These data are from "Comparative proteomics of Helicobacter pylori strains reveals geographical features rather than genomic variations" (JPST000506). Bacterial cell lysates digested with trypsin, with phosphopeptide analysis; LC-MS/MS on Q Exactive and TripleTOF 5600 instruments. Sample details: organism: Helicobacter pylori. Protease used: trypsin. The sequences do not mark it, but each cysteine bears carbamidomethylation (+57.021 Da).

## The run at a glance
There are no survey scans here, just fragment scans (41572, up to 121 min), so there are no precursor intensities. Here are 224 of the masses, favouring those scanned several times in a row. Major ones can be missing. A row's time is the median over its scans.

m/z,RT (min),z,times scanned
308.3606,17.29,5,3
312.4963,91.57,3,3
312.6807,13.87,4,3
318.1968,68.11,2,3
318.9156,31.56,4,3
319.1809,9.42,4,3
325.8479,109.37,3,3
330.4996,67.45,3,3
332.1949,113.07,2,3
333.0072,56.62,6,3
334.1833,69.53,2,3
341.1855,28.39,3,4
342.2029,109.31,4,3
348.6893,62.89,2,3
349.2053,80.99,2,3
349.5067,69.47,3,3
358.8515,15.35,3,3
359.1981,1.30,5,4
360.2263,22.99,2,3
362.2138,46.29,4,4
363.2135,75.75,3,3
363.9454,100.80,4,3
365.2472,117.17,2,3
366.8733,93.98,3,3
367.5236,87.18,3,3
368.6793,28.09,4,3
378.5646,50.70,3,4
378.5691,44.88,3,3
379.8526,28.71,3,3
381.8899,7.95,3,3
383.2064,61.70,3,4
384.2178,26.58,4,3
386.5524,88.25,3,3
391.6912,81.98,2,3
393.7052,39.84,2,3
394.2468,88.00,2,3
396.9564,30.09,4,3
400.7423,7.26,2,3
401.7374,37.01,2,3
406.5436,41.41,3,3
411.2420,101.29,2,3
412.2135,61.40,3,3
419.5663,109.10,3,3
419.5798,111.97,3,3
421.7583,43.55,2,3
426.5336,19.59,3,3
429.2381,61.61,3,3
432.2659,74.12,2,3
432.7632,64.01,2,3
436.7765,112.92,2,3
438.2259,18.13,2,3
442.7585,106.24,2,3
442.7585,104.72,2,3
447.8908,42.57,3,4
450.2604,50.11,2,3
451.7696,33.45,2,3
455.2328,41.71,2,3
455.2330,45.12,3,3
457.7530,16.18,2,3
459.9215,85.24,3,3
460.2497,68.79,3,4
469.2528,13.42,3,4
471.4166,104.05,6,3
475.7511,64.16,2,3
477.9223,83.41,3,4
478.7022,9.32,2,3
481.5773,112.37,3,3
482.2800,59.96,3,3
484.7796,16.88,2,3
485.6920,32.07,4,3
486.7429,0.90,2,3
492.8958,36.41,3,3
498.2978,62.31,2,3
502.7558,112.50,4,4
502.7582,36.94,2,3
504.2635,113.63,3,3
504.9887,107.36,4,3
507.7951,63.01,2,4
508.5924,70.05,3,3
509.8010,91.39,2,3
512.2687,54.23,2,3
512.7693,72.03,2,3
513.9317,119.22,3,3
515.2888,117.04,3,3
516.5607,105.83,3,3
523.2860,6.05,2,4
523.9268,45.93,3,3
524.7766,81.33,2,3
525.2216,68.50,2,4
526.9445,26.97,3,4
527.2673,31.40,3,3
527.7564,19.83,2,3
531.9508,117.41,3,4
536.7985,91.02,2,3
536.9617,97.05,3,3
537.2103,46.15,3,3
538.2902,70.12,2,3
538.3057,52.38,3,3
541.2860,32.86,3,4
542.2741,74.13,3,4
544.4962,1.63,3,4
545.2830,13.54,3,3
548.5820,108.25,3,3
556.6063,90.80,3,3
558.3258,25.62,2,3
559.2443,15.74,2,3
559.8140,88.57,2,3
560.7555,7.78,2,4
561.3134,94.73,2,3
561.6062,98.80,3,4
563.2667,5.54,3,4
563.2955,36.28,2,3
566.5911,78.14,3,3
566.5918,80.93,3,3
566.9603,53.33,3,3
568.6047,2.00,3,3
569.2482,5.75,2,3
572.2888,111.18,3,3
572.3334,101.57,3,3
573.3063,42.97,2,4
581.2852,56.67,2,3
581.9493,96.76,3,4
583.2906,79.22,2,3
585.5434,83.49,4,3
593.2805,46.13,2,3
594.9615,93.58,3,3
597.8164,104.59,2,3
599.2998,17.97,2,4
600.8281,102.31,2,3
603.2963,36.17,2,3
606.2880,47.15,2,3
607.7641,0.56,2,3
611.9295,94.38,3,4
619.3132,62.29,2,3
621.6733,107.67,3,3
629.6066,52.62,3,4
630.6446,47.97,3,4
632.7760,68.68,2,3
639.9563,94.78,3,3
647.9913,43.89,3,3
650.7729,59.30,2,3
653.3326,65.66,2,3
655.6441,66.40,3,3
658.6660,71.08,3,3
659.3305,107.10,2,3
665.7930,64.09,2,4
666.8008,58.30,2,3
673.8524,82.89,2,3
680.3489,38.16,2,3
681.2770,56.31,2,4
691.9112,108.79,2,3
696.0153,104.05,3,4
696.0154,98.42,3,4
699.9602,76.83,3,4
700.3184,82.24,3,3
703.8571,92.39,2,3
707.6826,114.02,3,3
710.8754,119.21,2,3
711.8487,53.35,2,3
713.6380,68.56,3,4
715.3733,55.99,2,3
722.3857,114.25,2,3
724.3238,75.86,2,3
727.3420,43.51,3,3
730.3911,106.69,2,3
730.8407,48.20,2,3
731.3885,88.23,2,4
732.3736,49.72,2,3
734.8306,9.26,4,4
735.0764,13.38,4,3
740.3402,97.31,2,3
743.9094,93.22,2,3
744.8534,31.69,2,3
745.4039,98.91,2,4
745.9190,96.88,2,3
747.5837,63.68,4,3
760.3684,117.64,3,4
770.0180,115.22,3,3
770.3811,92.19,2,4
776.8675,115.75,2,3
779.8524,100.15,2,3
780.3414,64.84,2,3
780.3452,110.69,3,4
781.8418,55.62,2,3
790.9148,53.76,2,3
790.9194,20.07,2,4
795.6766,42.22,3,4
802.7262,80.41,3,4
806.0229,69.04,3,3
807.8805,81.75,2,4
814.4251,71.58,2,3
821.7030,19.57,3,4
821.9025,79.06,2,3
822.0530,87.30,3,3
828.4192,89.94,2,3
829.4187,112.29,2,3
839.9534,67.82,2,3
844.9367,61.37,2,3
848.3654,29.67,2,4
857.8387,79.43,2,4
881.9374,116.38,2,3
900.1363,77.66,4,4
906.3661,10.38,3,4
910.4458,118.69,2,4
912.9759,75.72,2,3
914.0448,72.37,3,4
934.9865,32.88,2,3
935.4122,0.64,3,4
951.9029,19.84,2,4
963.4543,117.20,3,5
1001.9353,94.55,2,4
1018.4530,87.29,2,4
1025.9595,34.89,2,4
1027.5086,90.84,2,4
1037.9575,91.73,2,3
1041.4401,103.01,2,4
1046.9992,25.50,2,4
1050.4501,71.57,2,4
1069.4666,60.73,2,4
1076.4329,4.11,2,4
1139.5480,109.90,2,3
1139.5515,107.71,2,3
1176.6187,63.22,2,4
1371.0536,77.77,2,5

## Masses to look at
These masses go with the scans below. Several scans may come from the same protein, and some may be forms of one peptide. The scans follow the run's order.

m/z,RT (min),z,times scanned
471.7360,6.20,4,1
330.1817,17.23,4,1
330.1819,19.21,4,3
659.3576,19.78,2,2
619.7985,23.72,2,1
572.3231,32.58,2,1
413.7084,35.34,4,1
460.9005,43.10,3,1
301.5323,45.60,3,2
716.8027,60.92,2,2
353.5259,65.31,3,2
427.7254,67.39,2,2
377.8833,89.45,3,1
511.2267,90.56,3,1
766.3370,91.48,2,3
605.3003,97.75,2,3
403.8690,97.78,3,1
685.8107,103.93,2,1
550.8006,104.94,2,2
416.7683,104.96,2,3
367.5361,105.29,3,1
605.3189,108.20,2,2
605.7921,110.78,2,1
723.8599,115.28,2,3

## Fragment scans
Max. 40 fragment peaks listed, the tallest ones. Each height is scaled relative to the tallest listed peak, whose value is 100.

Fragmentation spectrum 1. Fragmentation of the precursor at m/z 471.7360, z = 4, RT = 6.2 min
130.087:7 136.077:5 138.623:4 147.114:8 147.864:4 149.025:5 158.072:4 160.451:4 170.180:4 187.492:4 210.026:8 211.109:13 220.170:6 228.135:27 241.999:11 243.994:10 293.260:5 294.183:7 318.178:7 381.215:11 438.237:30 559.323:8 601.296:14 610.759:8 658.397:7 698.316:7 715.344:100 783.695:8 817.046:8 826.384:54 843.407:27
Sequence: none found

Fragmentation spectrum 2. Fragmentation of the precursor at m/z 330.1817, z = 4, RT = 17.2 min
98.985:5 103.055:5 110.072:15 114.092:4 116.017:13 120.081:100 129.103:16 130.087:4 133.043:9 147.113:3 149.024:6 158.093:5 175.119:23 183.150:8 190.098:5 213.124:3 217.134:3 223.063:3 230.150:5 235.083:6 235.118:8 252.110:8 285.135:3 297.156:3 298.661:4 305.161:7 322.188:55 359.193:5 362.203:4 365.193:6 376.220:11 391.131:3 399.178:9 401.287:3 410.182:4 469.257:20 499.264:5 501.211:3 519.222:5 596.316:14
Sequence: LNHFPLPHNTK
P(correct): 0.99
Close rivals: none close
Matched peaks: 110.072 [immonium H]; 120.081 [immonium F]; 129.103 [y1-18]; 130.087 [y1-17]; 147.113 [y1]; 230.150 [y2-18]; 298.661 [y5(2+)]; 305.161 [b5(2+)]; 362.203 [y3]; 365.193 [b3]; 399.178 [int NHF]; 499.264 [y4]; 596.316 [y5]

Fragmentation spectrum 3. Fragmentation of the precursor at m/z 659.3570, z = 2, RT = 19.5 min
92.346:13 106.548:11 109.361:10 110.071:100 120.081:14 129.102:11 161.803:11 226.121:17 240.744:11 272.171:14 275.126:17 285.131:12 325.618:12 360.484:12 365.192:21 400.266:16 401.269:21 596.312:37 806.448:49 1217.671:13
Sequence: LNHFPLPHNTK
P(correct): 0.90
Close rivals: none close
Matched peaks: 110.071 [immonium H]; 120.081 [immonium F]; 129.102 [y1-18]; 365.192 [b3]; 596.312 [y5]; 806.448 [y7]

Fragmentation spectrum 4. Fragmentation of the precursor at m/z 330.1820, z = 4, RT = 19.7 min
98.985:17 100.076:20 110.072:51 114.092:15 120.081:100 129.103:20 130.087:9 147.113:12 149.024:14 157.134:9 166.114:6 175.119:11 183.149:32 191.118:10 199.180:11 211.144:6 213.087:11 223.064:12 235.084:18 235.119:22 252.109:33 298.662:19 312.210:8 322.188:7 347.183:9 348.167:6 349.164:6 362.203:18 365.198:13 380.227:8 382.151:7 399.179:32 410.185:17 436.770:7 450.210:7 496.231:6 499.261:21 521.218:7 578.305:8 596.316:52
Same precursor as scan 2, but 2 min later. The peaks in common include that scan's b3, y1, y3, y4, y5 and y5(2+).
Sequence: LNHFPLPHNTK
P(correct): 0.99
Close rivals: none close
Matched peaks: 110.072 [immonium H]; 120.081 [immonium F]; 129.103 [y1-18]; 130.087 [y1-17]; 147.113 [y1]; 183.149 [int PL-28]; 211.144 [int PL]; 235.119 [int PH]; 252.109 [int NH]; 298.662 [y5(2+)]; 347.183 [b3-18]; 348.167 [b3-17]; 349.164 [int PHN]; 362.203 [y3]; 365.198 [b3]; 399.179 [int NHF]; 450.210 [int PHNT]; 496.231 [int NHFP]; 499.261 [y4]; 578.305 [y5-18]; 596.316 [y5]

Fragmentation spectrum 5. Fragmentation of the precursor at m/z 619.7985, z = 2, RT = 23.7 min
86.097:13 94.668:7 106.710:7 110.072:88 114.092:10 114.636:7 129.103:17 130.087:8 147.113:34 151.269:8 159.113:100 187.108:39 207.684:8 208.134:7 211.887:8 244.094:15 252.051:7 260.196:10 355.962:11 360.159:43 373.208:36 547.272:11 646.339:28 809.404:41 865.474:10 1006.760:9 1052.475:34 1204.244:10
Sequence: SVDQYVSSPEK
P(correct): 0.99
Close rivals: none close
Matched peaks: 129.103 [y1-18]; 130.087 [y1-17]; 147.113 [y1]; 159.113 [a2]; 187.108 [b2]; 244.094 [int DQ]; 373.208 [y3]; 547.272 [y5]; 646.339 [y6]; 809.404 [y7]

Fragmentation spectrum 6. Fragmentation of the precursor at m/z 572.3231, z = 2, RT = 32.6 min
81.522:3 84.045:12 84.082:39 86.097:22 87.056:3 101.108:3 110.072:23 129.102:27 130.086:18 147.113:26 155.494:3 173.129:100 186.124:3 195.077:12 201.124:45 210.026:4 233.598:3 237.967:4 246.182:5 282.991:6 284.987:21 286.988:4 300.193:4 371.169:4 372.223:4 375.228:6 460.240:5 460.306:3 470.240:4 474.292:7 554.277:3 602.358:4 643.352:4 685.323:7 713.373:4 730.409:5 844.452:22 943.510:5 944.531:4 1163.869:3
Sequence: SLVNQQVEVK
P(correct): 0.99
Close rivals: none close
Matched peaks: 84.045 [immonium E-18]; 84.082 [immonium K-17]; 86.097 [immonium L/I]; 87.056 [immonium N]; 101.108 [immonium K]; 129.102 [y1-18]; 130.086 [y1-17]; 147.113 [y1]; 173.129 [a2]; 201.124 [b2]; 246.182 [y2]; 300.193 [b3]; 371.169 [int NQQ]; 375.228 [y3]; 470.240 [int VNQQ]; 474.292 [y4]; 602.358 [y5]; 713.373 [y6-17]; 730.409 [y6]; 844.452 [y7]; 943.510 [y8]

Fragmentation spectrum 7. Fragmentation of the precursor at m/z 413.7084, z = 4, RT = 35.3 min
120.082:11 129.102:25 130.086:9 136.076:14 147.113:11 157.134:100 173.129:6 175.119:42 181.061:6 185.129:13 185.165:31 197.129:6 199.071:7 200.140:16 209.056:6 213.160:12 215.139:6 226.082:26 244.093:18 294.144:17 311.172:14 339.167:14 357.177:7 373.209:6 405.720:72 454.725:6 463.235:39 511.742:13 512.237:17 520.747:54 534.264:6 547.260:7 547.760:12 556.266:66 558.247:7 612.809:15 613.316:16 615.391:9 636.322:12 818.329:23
Sequence: AIENLADDHNIRDR
P(correct): 0.98
Close rivals: none close
Matched peaks: 157.134 [a2]; 175.119 [y1]; 185.129 [b2]; 226.082 [int EN-18]; 244.093 [int EN]; 339.167 [int IEN-18]; 357.177 [int IEN]; 405.720 [y6(2+)]; 454.725 [y7-17(2+)]; 463.235 [y7(2+)]; 511.742 [y8-18(2+)]; 512.237 [y8-17(2+)]; 520.747 [y8(2+)]; 556.266 [y9(2+)]; 612.809 [y10(2+)]; 613.316 [y10(2+) isotope]

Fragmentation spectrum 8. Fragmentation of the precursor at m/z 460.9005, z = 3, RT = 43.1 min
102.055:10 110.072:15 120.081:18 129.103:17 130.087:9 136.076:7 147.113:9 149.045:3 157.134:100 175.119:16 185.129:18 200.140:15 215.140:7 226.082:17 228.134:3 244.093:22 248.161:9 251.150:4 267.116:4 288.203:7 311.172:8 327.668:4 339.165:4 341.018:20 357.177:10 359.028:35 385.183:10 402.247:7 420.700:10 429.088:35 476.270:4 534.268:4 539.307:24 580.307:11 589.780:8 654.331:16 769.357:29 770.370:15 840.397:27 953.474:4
Relative to scan 7, the neutral mass is about 271.12 Da lighter. The peaks in common include scan 7's b2 and y1. Moved by the same mass, divided by the ion's charge: that scan's y7(2+) to 327.668 (y5(2+) here), y8(2+) to 385.183 (y6(2+) here), y9(2+) to 420.700 (y7(2+) here).
Sequence: AIENLADDHNIR
P(correct): 0.99
Close rivals: none close
Matched peaks: 102.055 [immonium E]; 110.072 [immonium H]; 157.134 [a2]; 175.119 [y1]; 185.129 [b2]; 200.140 [int NL-28]; 226.082 [int EN-18]; 228.134 [int NL]; 244.093 [int EN]; 288.203 [y2]; 327.668 [y5(2+)]; 339.165 [int IEN-18]; 357.177 [int IEN]; 385.183 [y6(2+)]; 402.247 [y3]; 420.700 [y7(2+)]; 534.268 [y9(2+)]; 539.307 [y4]; 589.780 [y10-18(2+)]; 654.331 [y5]; 769.357 [y6]; 840.397 [y7]; 953.474 [y8]

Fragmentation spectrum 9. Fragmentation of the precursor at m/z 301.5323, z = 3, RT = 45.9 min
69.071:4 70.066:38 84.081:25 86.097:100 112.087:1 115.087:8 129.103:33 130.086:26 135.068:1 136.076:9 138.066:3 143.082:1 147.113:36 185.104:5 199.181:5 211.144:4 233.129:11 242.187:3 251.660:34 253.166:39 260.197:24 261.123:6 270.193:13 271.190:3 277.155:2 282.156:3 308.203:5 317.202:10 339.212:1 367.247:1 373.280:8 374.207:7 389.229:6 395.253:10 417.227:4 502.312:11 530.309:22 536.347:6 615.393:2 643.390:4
Sequence: IRPYLLK
P(correct): 0.99
Close rivals: none close
Matched peaks: 70.066 [immonium P]; 84.081 [immonium K-17]; 86.097 [immonium L/I]; 112.087 [immonium R-17]; 129.103 [y1-18]; 130.086 [y1-17]; 136.076 [immonium Y]; 147.113 [y1]; 233.129 [int PY-28]; 242.187 [y2-18]; 253.166 [b2-17]; 260.197 [y2]; 261.123 [int PY]; 270.193 [b2]; 277.155 [int YL]; 317.202 [y5(2+)]; 367.247 [b3]; 373.280 [y3]; 374.207 [int PYL]; 395.253 [y6(2+)]; 417.227 [int RPY]; 502.312 [a4]; 530.309 [b4]; 536.347 [y4]; 643.390 [b5]

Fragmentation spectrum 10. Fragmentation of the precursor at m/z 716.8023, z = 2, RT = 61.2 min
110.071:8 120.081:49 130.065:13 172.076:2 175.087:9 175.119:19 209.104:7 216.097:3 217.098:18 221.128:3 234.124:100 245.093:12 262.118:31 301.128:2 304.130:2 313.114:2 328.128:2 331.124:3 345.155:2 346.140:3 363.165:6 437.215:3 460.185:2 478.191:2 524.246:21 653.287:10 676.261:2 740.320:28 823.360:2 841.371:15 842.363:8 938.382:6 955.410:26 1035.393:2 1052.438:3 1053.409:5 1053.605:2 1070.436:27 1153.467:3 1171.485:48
Sequence: NFTDNTSESFDR
P(correct): 0.99
Close rivals: none close
Matched peaks: 120.081 [immonium F]; 175.119 [y1]; 216.097 [int NT]; 234.124 [a2]; 245.093 [b2-17]; 262.118 [b2]; 313.114 [int TDN-18]; 331.124 [int TDN]; 345.155 [b3-18]; 346.140 [b3-17]; 363.165 [b3]; 437.215 [y3]; 460.185 [b4-18]; 478.191 [b4]; 524.246 [y4]; 653.287 [y5]; 676.261 [b6-17]; 740.320 [y6]; 823.360 [y7-18]; 841.371 [y7]; 938.382 [y8-17]; 955.410 [y8]; 1053.409 [y9-17]; 1070.436 [y9]; 1153.467 [y10-18]; 1171.485 [y10]

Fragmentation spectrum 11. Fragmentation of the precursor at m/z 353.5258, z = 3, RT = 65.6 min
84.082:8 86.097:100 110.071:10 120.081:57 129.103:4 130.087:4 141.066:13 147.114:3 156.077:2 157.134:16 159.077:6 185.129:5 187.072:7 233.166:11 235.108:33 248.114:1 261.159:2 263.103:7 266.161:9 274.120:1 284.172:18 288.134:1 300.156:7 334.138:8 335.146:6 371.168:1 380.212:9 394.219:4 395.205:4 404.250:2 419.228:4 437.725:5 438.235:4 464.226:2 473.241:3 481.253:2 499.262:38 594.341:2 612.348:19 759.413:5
Sequence: LADFLSQHK
P(correct): 0.99
Close rivals: none close
Matched peaks: 84.082 [immonium K-17]; 86.097 [immonium L/I]; 110.071 [immonium H]; 120.081 [immonium F]; 129.103 [y1-18]; 130.087 [y1-17]; 147.114 [y1]; 157.134 [a2]; 159.077 [int AD-28]; 185.129 [b2]; 187.072 [int AD]; 233.166 [int FL-28]; 235.108 [int DF-28]; 261.159 [int FL]; 263.103 [int DF]; 266.161 [y2-18]; 284.172 [y2]; 300.156 [b3]; 334.138 [int ADF]; 380.212 [y6(2+)]; 394.219 [y3-18]; 395.205 [y3-17]; 437.725 [y7(2+)]; 473.241 [y8(2+)]; 481.253 [y4-18]; 499.262 [y4]; 594.341 [y5-18]; 612.348 [y5]; 759.413 [y6]

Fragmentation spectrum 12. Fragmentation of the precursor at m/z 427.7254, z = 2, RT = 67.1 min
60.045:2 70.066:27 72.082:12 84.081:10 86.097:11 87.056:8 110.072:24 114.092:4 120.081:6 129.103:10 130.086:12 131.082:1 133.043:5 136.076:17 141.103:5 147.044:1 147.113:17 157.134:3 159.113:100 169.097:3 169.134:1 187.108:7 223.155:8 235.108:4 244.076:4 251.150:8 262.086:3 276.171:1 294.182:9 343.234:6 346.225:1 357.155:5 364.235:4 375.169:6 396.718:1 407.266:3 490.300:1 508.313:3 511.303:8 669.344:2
Sequence: SVCTLFK
P(correct): 0.99
Close rivals: none close
Matched peaks: 60.045 [a1]; 72.082 [immonium V]; 84.081 [immonium K-17]; 86.097 [immonium L/I]; 120.081 [immonium F]; 129.103 [y1-18]; 130.086 [y1-17]; 133.043 [immonium C(cam)]; 147.113 [y1]; 159.113 [a2]; 169.097 [b2-18]; 187.108 [b2]; 244.076 [int CT-18]; 262.086 [int CT]; 276.171 [y2-18]; 294.182 [y2]; 375.169 [int CTL]; 407.266 [y3]; 490.300 [y4-18]; 508.313 [y4]

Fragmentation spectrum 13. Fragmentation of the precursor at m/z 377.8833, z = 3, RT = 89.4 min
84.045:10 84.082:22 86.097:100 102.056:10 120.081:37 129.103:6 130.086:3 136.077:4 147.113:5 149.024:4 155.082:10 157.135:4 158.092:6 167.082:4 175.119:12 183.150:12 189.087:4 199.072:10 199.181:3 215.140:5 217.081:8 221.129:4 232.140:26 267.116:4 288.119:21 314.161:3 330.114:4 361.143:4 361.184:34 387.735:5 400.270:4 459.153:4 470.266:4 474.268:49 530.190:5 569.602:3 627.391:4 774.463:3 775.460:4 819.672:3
Sequence: M[Oxidation]PLFNLRPK
P(correct): 0.95
Close rivals: none close
Matched peaks: 84.082 [immonium K-17]; 86.097 [immonium L/I]; 120.081 [immonium F]; 129.103 [y1-18]; 130.086 [y1-17]; 147.113 [y1]; 387.735 [y6(2+)]; 400.270 [y3]; 627.391 [y5]; 774.463 [y6]

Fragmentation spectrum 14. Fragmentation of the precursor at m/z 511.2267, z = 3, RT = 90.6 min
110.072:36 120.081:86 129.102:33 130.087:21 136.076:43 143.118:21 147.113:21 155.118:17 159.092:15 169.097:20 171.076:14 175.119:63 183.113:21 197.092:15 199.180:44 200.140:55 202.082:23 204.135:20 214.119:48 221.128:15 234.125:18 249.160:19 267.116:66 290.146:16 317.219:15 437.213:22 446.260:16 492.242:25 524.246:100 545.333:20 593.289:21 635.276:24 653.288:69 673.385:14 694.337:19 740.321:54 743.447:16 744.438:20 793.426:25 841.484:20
Compared with scan 10, this peptide measures about 99.07 Da heavier. Shared peaks include that scan's y1, y3, y4, y5 and y6.
Sequence: VNFTDNTSESFDR
P(correct): 0.99
Close rivals: none close
Matched peaks: 120.081 [immonium F]; 175.119 [y1]; 197.092 [b2-17]; 214.119 [b2]; 290.146 [y2]; 437.213 [y3]; 524.246 [y4]; 635.276 [y5-18]; 653.288 [y5]; 740.321 [y6]
Probably co-isolated: NSEIM[Oxidation]TPAQVELGK (3+), giving 147.113 [y1]; 202.082 [b2]; 204.135 [y2]; 317.219 [y3]; 446.260 [y4]; 545.333 [y5]; 673.385 [y6]

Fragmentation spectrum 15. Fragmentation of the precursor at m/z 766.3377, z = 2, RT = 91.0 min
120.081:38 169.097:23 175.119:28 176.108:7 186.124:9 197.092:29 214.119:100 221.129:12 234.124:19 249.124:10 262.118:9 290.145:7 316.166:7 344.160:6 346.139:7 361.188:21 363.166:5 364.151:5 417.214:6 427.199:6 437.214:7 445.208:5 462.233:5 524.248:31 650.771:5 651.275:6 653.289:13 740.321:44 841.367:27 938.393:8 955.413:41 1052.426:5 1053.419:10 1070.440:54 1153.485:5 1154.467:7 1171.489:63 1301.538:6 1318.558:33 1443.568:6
Same neutral mass as scan 14, at another charge and at about the same time. Shared peaks include scan 14's b2, y1, y2, y3, y4, y5 and y6.
Sequence: VNFTDNTSESFDR
P(correct): 0.99
Close rivals: none close
Matched peaks: 120.081 [immonium F]; 175.119 [y1]; 186.124 [a2]; 197.092 [b2-17]; 214.119 [b2]; 221.129 [int FT-28]; 234.124 [int NF-28]; 249.124 [int FT]; 262.118 [int NF]; 290.145 [y2]; 344.160 [b3-17]; 346.139 [int FTD-18]; 361.188 [b3]; 363.166 [int NFT]; 364.151 [int FTD]; 437.214 [y3]; 445.208 [b4-17]; 462.233 [b4]; 524.248 [y4]; 650.771 [y11-18(2+)]; 651.275 [y11-17(2+)]; 653.289 [y5]; 740.321 [y6]; 841.367 [y7]; 938.393 [y8-17]; 955.413 [y8]; 1052.426 [y9-18]; 1053.419 [y9-17]; 1070.440 [y9]; 1153.485 [y10-18]; 1154.467 [y10-17]; 1171.489 [y10]; 1301.538 [y11-17]; 1318.558 [y11]

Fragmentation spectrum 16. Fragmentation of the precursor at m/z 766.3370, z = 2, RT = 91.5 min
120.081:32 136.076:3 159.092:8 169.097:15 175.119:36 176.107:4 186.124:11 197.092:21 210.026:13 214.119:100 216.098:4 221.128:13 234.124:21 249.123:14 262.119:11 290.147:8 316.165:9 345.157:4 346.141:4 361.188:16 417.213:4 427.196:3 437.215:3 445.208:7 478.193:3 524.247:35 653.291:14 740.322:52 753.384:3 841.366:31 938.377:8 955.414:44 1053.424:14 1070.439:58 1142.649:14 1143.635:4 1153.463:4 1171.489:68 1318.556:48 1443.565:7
Same neutral mass as scan 14, at another charge. The peaks in common include scan 14's b2, y1, y2, y3, y4, y5 and y6.
Sequence: VNFTDNTSESFDR
P(correct): 0.99
Close rivals: none close
Matched peaks: 120.081 [immonium F]; 175.119 [y1]; 186.124 [a2]; 197.092 [b2-17]; 214.119 [b2]; 216.098 [int NT]; 221.128 [int FT-28]; 234.124 [int NF-28]; 249.123 [int FT]; 262.119 [int NF]; 290.147 [y2]; 361.188 [b3]; 437.215 [y3]; 445.208 [b4-17]; 478.193 [int NFTD]; 524.247 [y4]; 653.291 [y5]; 740.322 [y6]; 841.366 [y7]; 955.414 [y8]; 1053.424 [y9-17]; 1070.439 [y9]; 1171.489 [y10]; 1318.556 [y11]

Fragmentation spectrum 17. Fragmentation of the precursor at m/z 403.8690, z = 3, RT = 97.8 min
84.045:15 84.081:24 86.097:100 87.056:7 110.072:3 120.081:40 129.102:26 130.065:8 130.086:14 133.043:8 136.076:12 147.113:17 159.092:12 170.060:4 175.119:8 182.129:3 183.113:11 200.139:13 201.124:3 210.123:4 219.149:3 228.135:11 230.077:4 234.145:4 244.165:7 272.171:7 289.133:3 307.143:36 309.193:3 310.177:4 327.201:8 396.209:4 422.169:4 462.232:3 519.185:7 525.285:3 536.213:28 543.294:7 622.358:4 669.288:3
Sequence: QVVFSINDCK
P(correct): 0.99
Close rivals: none close
Matched peaks: 84.045 [immonium Q-17]; 84.081 [immonium K-17]; 86.097 [immonium L/I]; 87.056 [immonium N]; 120.081 [immonium F]; 129.102 [y1-18]; 130.086 [y1-17]; 133.043 [immonium C(cam)]; 147.113 [y1]; 183.113 [int SI-18]; 200.139 [a2]; 201.124 [int SI]; 210.123 [b2-18]; 228.135 [b2]; 230.077 [int ND]; 289.133 [y2-18]; 307.143 [y2]; 309.193 [b3-18]; 310.177 [b3-17]; 327.201 [b3]; 422.169 [y3]; 462.232 [int FSIN]; 519.185 [y4-17]; 536.213 [y4]; 543.294 [b5-18]

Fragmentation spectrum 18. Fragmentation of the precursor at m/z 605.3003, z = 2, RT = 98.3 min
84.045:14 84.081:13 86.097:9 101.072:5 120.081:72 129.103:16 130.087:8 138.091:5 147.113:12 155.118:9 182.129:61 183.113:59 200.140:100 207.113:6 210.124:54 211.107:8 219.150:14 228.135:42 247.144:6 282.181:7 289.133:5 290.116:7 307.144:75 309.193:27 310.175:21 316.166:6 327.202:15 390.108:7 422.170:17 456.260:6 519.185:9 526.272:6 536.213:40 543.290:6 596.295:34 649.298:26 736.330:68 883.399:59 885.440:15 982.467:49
Same neutral mass as scan 17, at another charge and at about the same time. Shared peaks include that scan's b2, b3, y1, y2, y3 and y4.
Sequence: QVVFSINDCK
P(correct): 0.99
Close rivals: none close
Matched peaks: 84.045 [immonium Q-17]; 84.081 [immonium K-17]; 86.097 [immonium L/I]; 101.072 [a1]; 120.081 [immonium F]; 129.103 [y1-18]; 130.087 [y1-17]; 147.113 [y1]; 200.140 [a2]; 210.124 [b2-18]; 211.107 [b2-17]; 219.150 [int VF-28]; 228.135 [b2]; 247.144 [int VF]; 289.133 [y2-18]; 290.116 [y2-17]; 307.144 [y2]; 309.193 [b3-18]; 310.175 [b3-17]; 327.202 [b3]; 390.108 [int NDC]; 422.170 [y3]; 456.260 [b4-18]; 519.185 [y4-17]; 536.213 [y4]; 543.290 [b5-18]; 596.295 [parent-18(2+)]; 649.298 [y5]; 736.330 [y6]; 883.399 [y7]; 885.440 [b8-18]; 982.467 [y8]

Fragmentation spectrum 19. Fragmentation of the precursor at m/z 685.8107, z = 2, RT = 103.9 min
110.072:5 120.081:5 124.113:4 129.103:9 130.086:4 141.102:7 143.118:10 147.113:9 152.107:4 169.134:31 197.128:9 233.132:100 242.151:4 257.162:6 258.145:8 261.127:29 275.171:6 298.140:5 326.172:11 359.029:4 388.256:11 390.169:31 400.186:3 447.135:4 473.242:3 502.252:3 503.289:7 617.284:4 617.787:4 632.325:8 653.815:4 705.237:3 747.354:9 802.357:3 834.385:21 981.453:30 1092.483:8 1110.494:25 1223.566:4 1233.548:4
Sequence: M[Oxidation]IEFSDEDLQK
P(correct): 0.99
Close rivals: none close
Matched peaks: 120.081 [immonium F]; 129.103 [y1-18]; 130.086 [y1-17]; 147.113 [y1]; 197.128 [b2-64]; 233.132 [a2]; 242.151 [int LQ]; 257.162 [y2-18]; 258.145 [y2-17]; 261.127 [b2]; 275.171 [y2]; 326.172 [b3-64]; 388.256 [y3]; 390.169 [b3]; 447.135 [int SDED]; 473.242 [b4-64]; 632.325 [y5]; 653.815 [parent-64(2+)]; 747.354 [y6]; 834.385 [y7]; 981.453 [y8]; 1092.483 [y9-18]; 1110.494 [y9]

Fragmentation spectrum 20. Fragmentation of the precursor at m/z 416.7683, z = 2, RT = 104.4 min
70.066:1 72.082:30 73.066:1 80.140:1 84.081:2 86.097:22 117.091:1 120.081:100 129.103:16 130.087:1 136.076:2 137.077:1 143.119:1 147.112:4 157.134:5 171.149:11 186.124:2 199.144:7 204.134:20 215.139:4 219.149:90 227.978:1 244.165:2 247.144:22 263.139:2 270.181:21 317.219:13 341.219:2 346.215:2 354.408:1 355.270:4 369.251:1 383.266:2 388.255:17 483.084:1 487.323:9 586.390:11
Sequence: FVVVAIGK
P(correct): 0.99
Close rivals: none close
Matched peaks: 72.082 [immonium V]; 84.081 [immonium K-17]; 86.097 [immonium L/I]; 120.081 [immonium F]; 129.103 [y1-18]; 130.087 [y1-17]; 147.112 [y1]; 171.149 [int VV-28]; 186.124 [y2-18]; 199.144 [int VV]; 204.134 [y2]; 219.149 [a2]; 244.165 [y5(2+)]; 247.144 [b2]; 270.181 [int VVA]; 317.219 [y3]; 341.219 [int VAIG]; 346.215 [b3]; 369.251 [int VVVA]; 383.266 [int VVAI]; 388.255 [y4]; 487.323 [y5]; 586.390 [y6]

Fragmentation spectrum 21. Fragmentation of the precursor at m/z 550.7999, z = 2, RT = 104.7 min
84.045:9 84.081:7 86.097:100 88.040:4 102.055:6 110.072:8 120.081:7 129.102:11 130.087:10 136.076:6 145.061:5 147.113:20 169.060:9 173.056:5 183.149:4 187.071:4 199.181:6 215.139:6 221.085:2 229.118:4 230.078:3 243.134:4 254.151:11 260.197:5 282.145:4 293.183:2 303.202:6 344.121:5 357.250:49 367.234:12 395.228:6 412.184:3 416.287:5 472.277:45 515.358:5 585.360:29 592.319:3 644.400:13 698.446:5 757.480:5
Sequence: DGGNIEVLGVK
P(correct): 0.99
Close rivals: none close
Matched peaks: 84.045 [immonium E-18]; 84.081 [immonium K-17]; 86.097 [immonium L/I]; 88.040 [a1]; 102.055 [immonium E]; 129.102 [y1-18]; 130.087 [y1-17]; 145.061 [a2]; 147.113 [y1]; 173.056 [b2]; 215.139 [int IE-28]; 229.118 [int EV]; 230.078 [b3]; 243.134 [int IE]; 303.202 [y3]; 344.121 [b4]; 416.287 [y4]; 515.358 [y5]; 644.400 [y6]; 757.480 [y7]

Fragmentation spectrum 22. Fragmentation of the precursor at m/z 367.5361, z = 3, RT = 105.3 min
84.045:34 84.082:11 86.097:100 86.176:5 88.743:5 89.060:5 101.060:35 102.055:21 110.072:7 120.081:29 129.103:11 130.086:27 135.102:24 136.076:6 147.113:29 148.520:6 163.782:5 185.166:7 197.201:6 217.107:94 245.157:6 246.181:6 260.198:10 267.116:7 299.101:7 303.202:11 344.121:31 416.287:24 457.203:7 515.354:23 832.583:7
The same neutral mass as scan 21, in a different charge state. Shared peaks include scan 21's b4, y1, y3, y4 and y5.
Sequence: DGGNIEVLGVK
P(correct): 0.99
Close rivals: none close
Matched peaks: 84.045 [immonium E-18]; 84.082 [immonium K-17]; 86.097 [immonium L/I]; 102.055 [immonium E]; 129.103 [y1-18]; 130.086 [y1-17]; 147.113 [y1]; 246.181 [y2]; 303.202 [y3]; 344.121 [b4]; 416.287 [y4]; 457.203 [b5]; 515.354 [y5]

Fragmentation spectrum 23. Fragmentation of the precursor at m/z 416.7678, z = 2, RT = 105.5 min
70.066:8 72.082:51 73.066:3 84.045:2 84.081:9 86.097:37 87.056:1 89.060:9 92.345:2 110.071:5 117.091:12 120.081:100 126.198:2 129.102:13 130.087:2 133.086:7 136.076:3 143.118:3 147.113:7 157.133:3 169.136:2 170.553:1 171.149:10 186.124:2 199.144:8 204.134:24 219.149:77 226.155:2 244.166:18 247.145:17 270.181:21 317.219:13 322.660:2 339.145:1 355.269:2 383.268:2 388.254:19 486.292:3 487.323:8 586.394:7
Same precursor as scan 20. The peaks in common include scan 20's b2, y1, y2, y3, y4, y5, y5(2+) and y6.
Sequence: FVVVAIGK
P(correct): 0.99
Close rivals: none close
Matched peaks: 72.082 [immonium V]; 84.081 [immonium K-17]; 86.097 [immonium L/I]; 120.081 [immonium F]; 129.102 [y1-18]; 130.087 [y1-17]; 147.113 [y1]; 171.149 [int VV-28]; 186.124 [y2-18]; 199.144 [int VV]; 204.134 [y2]; 219.149 [a2]; 244.166 [y5(2+)]; 247.145 [b2]; 270.181 [int VVA]; 317.219 [y3]; 383.268 [int VVAI]; 388.254 [y4]; 487.323 [y5]; 586.394 [y6]

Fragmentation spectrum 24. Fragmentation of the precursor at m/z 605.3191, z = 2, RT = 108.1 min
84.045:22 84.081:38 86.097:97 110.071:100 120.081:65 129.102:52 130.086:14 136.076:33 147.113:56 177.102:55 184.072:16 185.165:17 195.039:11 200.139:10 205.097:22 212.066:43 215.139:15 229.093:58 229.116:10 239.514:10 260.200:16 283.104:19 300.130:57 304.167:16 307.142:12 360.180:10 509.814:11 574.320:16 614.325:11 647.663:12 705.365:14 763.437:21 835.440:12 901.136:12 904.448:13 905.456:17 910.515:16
Sequence: NNAFSGM[Oxidation]ILVK
P(correct): 0.90
Close rivals: none close
Matched peaks: 84.081 [immonium K-17]; 86.097 [immonium L/I]; 120.081 [immonium F]; 129.102 [y1-18]; 130.086 [y1-17]; 147.113 [y1]; 212.066 [b2-17]; 229.093 [b2]; 283.104 [b3-17]; 300.130 [b3]; 763.437 [y7]

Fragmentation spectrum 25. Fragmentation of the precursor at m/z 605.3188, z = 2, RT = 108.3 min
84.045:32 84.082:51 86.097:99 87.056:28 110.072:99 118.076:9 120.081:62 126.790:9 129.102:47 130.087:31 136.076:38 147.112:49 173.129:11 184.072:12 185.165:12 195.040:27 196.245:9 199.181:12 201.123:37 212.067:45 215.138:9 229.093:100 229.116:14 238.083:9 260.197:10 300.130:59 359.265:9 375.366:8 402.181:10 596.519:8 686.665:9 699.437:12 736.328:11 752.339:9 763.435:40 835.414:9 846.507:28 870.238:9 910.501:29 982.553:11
The same precursor as scan 24 and at about the same time. The peaks in common include scan 24's b2, b3, y1 and y7.
Sequence: NNAFSGM[Oxidation]ILVK
P(correct): 0.99
Close rivals: none close
Matched peaks: 84.082 [immonium K-17]; 86.097 [immonium L/I]; 87.056 [a1]; 120.081 [immonium F]; 129.102 [y1-18]; 130.087 [y1-17]; 147.112 [y1]; 212.067 [b2-17]; 229.093 [b2]; 300.130 [b3]; 359.265 [y3]; 699.437 [y7-64]; 763.435 [y7]; 846.507 [y8-64]; 910.501 [y8]

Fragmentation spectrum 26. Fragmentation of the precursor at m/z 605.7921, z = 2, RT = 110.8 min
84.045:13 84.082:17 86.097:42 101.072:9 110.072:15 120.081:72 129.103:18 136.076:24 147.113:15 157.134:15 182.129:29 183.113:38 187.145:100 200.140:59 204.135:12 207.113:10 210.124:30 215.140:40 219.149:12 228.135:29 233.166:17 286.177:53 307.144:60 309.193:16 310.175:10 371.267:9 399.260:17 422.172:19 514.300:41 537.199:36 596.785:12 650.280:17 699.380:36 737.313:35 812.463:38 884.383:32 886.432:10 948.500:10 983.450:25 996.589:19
Relative to scan 18, this peptide measures about 0.98 Da heavier. Recurring here: scan 18's b2, y1, y2 and y3. Shifted by that mass: that scan's y4 to 537.199, y5 to 650.280, y6 to 737.313, y7 to 884.383, y8 to 983.450.
Sequence: QVVFSIN[Deamidated]DCK
P(correct): 0.99
Close rivals: none close
Matched peaks: 84.045 [immonium Q-17]; 84.082 [immonium K-17]; 86.097 [immonium L/I]; 101.072 [a1]; 120.081 [immonium F]; 129.103 [y1-18]; 147.113 [y1]; 200.140 [a2]; 210.124 [b2-18]; 228.135 [b2]; 307.144 [y2]; 309.193 [b3-18]; 310.175 [b3-17]; 422.172 [y3]; 537.199 [y4]; 596.785 [parent-18(2+)]; 650.280 [y5]; 737.313 [y6]; 884.383 [y7]; 886.432 [b8-18]; 983.450 [y8]

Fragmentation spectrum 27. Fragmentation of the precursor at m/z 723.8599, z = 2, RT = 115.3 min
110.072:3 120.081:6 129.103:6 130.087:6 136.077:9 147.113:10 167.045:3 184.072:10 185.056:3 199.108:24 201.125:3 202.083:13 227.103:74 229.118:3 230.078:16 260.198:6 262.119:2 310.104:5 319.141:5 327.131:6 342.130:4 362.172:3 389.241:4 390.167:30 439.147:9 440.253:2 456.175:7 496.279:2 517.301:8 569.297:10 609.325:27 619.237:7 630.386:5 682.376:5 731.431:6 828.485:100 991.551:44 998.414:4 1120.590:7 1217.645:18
Sequence: NDPEYPTIQEIK
P(correct): 0.99
Close rivals: none close
Matched peaks: 129.103 [y1-18]; 130.087 [y1-17]; 136.077 [immonium Y]; 147.113 [y1]; 199.108 [int PT]; 202.083 [a2]; 227.103 [int PE]; 230.078 [b2]; 260.198 [y2]; 310.104 [b3-17]; 327.131 [b3]; 342.130 [int DPE]; 362.172 [int YPT]; 389.241 [y3]; 390.167 [int PEY]; 439.147 [b4-17]; 440.253 [int PTIQ]; 456.175 [b4]; 496.279 [y8(2+)]; 517.301 [y4]; 569.297 [int PTIQE]; 609.325 [y10(2+)]; 619.237 [b5]; 630.386 [y5]; 682.376 [int PTIQEI]; 731.431 [y6]; 828.485 [y7]; 991.551 [y8]; 1120.590 [y9]; 1217.645 [y10]

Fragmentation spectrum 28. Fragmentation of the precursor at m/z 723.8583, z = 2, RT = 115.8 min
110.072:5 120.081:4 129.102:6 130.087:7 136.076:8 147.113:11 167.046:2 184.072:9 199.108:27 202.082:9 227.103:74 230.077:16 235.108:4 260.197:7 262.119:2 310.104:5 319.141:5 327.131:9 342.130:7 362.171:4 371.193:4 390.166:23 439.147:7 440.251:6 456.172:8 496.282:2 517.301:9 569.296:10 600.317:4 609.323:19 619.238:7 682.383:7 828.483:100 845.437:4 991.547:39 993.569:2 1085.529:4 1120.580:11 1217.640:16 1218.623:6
The same precursor as scan 27. The peaks in common include that scan's y2, y4, y7, y8, y8(2+), y9, y10 and y10(2+).
Sequence: NDPEYPTIQEIK
P(correct): 0.99
Close rivals: none close
Matched peaks: 129.102 [y1-18]; 130.087 [y1-17]; 136.076 [immonium Y]; 147.113 [y1]; 199.108 [int PT]; 202.082 [a2]; 227.103 [int PE]; 230.077 [b2]; 260.197 [y2]; 310.104 [b3-17]; 327.131 [b3]; 342.130 [int DPE]; 362.171 [int YPT]; 371.193 [int IQE]; 390.166 [int PEY]; 439.147 [b4-17]; 440.251 [int PTIQ]; 456.172 [b4]; 496.282 [y8(2+)]; 517.301 [y4]; 569.296 [int PTIQE]; 600.317 [y10-18(2+)]; 609.323 [y10(2+)]; 619.238 [b5]; 828.483 [y7]; 991.547 [y8]; 1120.580 [y9]; 1217.640 [y10]

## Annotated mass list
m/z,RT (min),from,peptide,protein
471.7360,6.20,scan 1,unknown,-
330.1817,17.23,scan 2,LNHFPLPHNTK,Purine-nucleoside phosphorylase (A0AAE7TS49)
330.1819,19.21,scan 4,LNHFPLPHNTK,Purine-nucleoside phosphorylase (A0AAE7TS49)
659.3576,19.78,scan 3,LNHFPLPHNTK,Purine-nucleoside phosphorylase (A0AAE7TS49)
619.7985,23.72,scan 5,SVDQYVSSPEK,Type I restriction enzyme endonuclease subunit (A0ABD4B6H5)
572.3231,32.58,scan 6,SLVNQQVEVK,DUF1523 domain-containing protein (A0A2T6VYL2)
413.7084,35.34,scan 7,AIENLADDHNIRDR,nusG
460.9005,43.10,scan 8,AIENLADDHNIR,nusG
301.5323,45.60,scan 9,IRPYLLK,NifU family protein (A0A086RRN0)
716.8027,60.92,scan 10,NFTDNTSESFDR,Pyridine nucleotide-disulfide oxidoreductase (A0AB36KC76)
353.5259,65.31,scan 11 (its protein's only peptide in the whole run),LADFLSQHK,Rhodanese-like domain-containing protein (A0A7K1P025) (rests on one peptide)
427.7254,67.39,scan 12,SVCTLFK,DUF1523 domain-containing protein (A0A2T6VYL2)
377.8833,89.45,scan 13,M[Oxidation]PLFNLRPK,Purine-nucleoside phosphorylase (A0AAE7TS49)
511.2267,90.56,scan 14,VNFTDNTSESFDR,Pyridine nucleotide-disulfide oxidoreductase (A0AB36KC76)
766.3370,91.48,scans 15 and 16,VNFTDNTSESFDR,Pyridine nucleotide-disulfide oxidoreductase (A0AB36KC76)
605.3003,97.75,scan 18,QVVFSINDCK,Pyridine nucleotide-disulfide oxidoreductase (A0AB36KC76)
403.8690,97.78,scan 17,QVVFSINDCK,Pyridine nucleotide-disulfide oxidoreductase (A0AB36KC76)
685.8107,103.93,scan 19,M[Oxidation]IEFSDEDLQK,NifU family protein (A0A086RRN0)
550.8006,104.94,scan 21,DGGNIEVLGVK,NifU family protein (A0A086RRN0)
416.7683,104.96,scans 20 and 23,FVVVAIGK,Pyridine nucleotide-disulfide oxidoreductase (A0AB36KC76)
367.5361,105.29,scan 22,DGGNIEVLGVK,NifU family protein (A0A086RRN0)
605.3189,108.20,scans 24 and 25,NNAFSGM[Oxidation]ILVK,Purine-nucleoside phosphorylase (A0AAE7TS49)
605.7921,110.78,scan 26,QVVFSIN[Deamidated]DCK,Pyridine nucleotide-disulfide oxidoreductase (A0AB36KC76)
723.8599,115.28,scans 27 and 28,NDPEYPTIQEIK,Purine-nucleoside phosphorylase (A0AAE7TS49)

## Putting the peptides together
- Scans 2, 3, 4, 13, 24, 25, 27 and 28: 4 peptides of Purine-nucleoside phosphorylase (HG562_02095, A0AAE7TS49). These scans cover residues 102-113, 281-300 and 426-436 of its 438 residues.
- Scans 6 and 12: 2 peptides of DUF1523 domain-containing protein (C2R72_00290, A0A2T6VYL2). These scans cover residues 108-117 and 167-173 of its 177 residues.
- Scans 7 and 8: 2 peptides of Transcription termination/antitermination protein NusG (nusG, A0A3N5D6Q7). These scans cover residues 20-33 of its 176 residues.
- Scans 9, 19, 21 and 22: 3 peptides of NifU family protein (AA973_06865, A0A086RRN0). These scans cover residues 1-11 and 20-37 of its 89 residues.
- Scans 10, 14, 15, 16, 17, 18, 20, 23 and 26: 4 peptides of Pyridine nucleotide-disulfide oxidoreductase (B0X41_06280, A0AB36KC76). These scans cover residues 125-132, 151-160 and 236-248 of its 324 residues.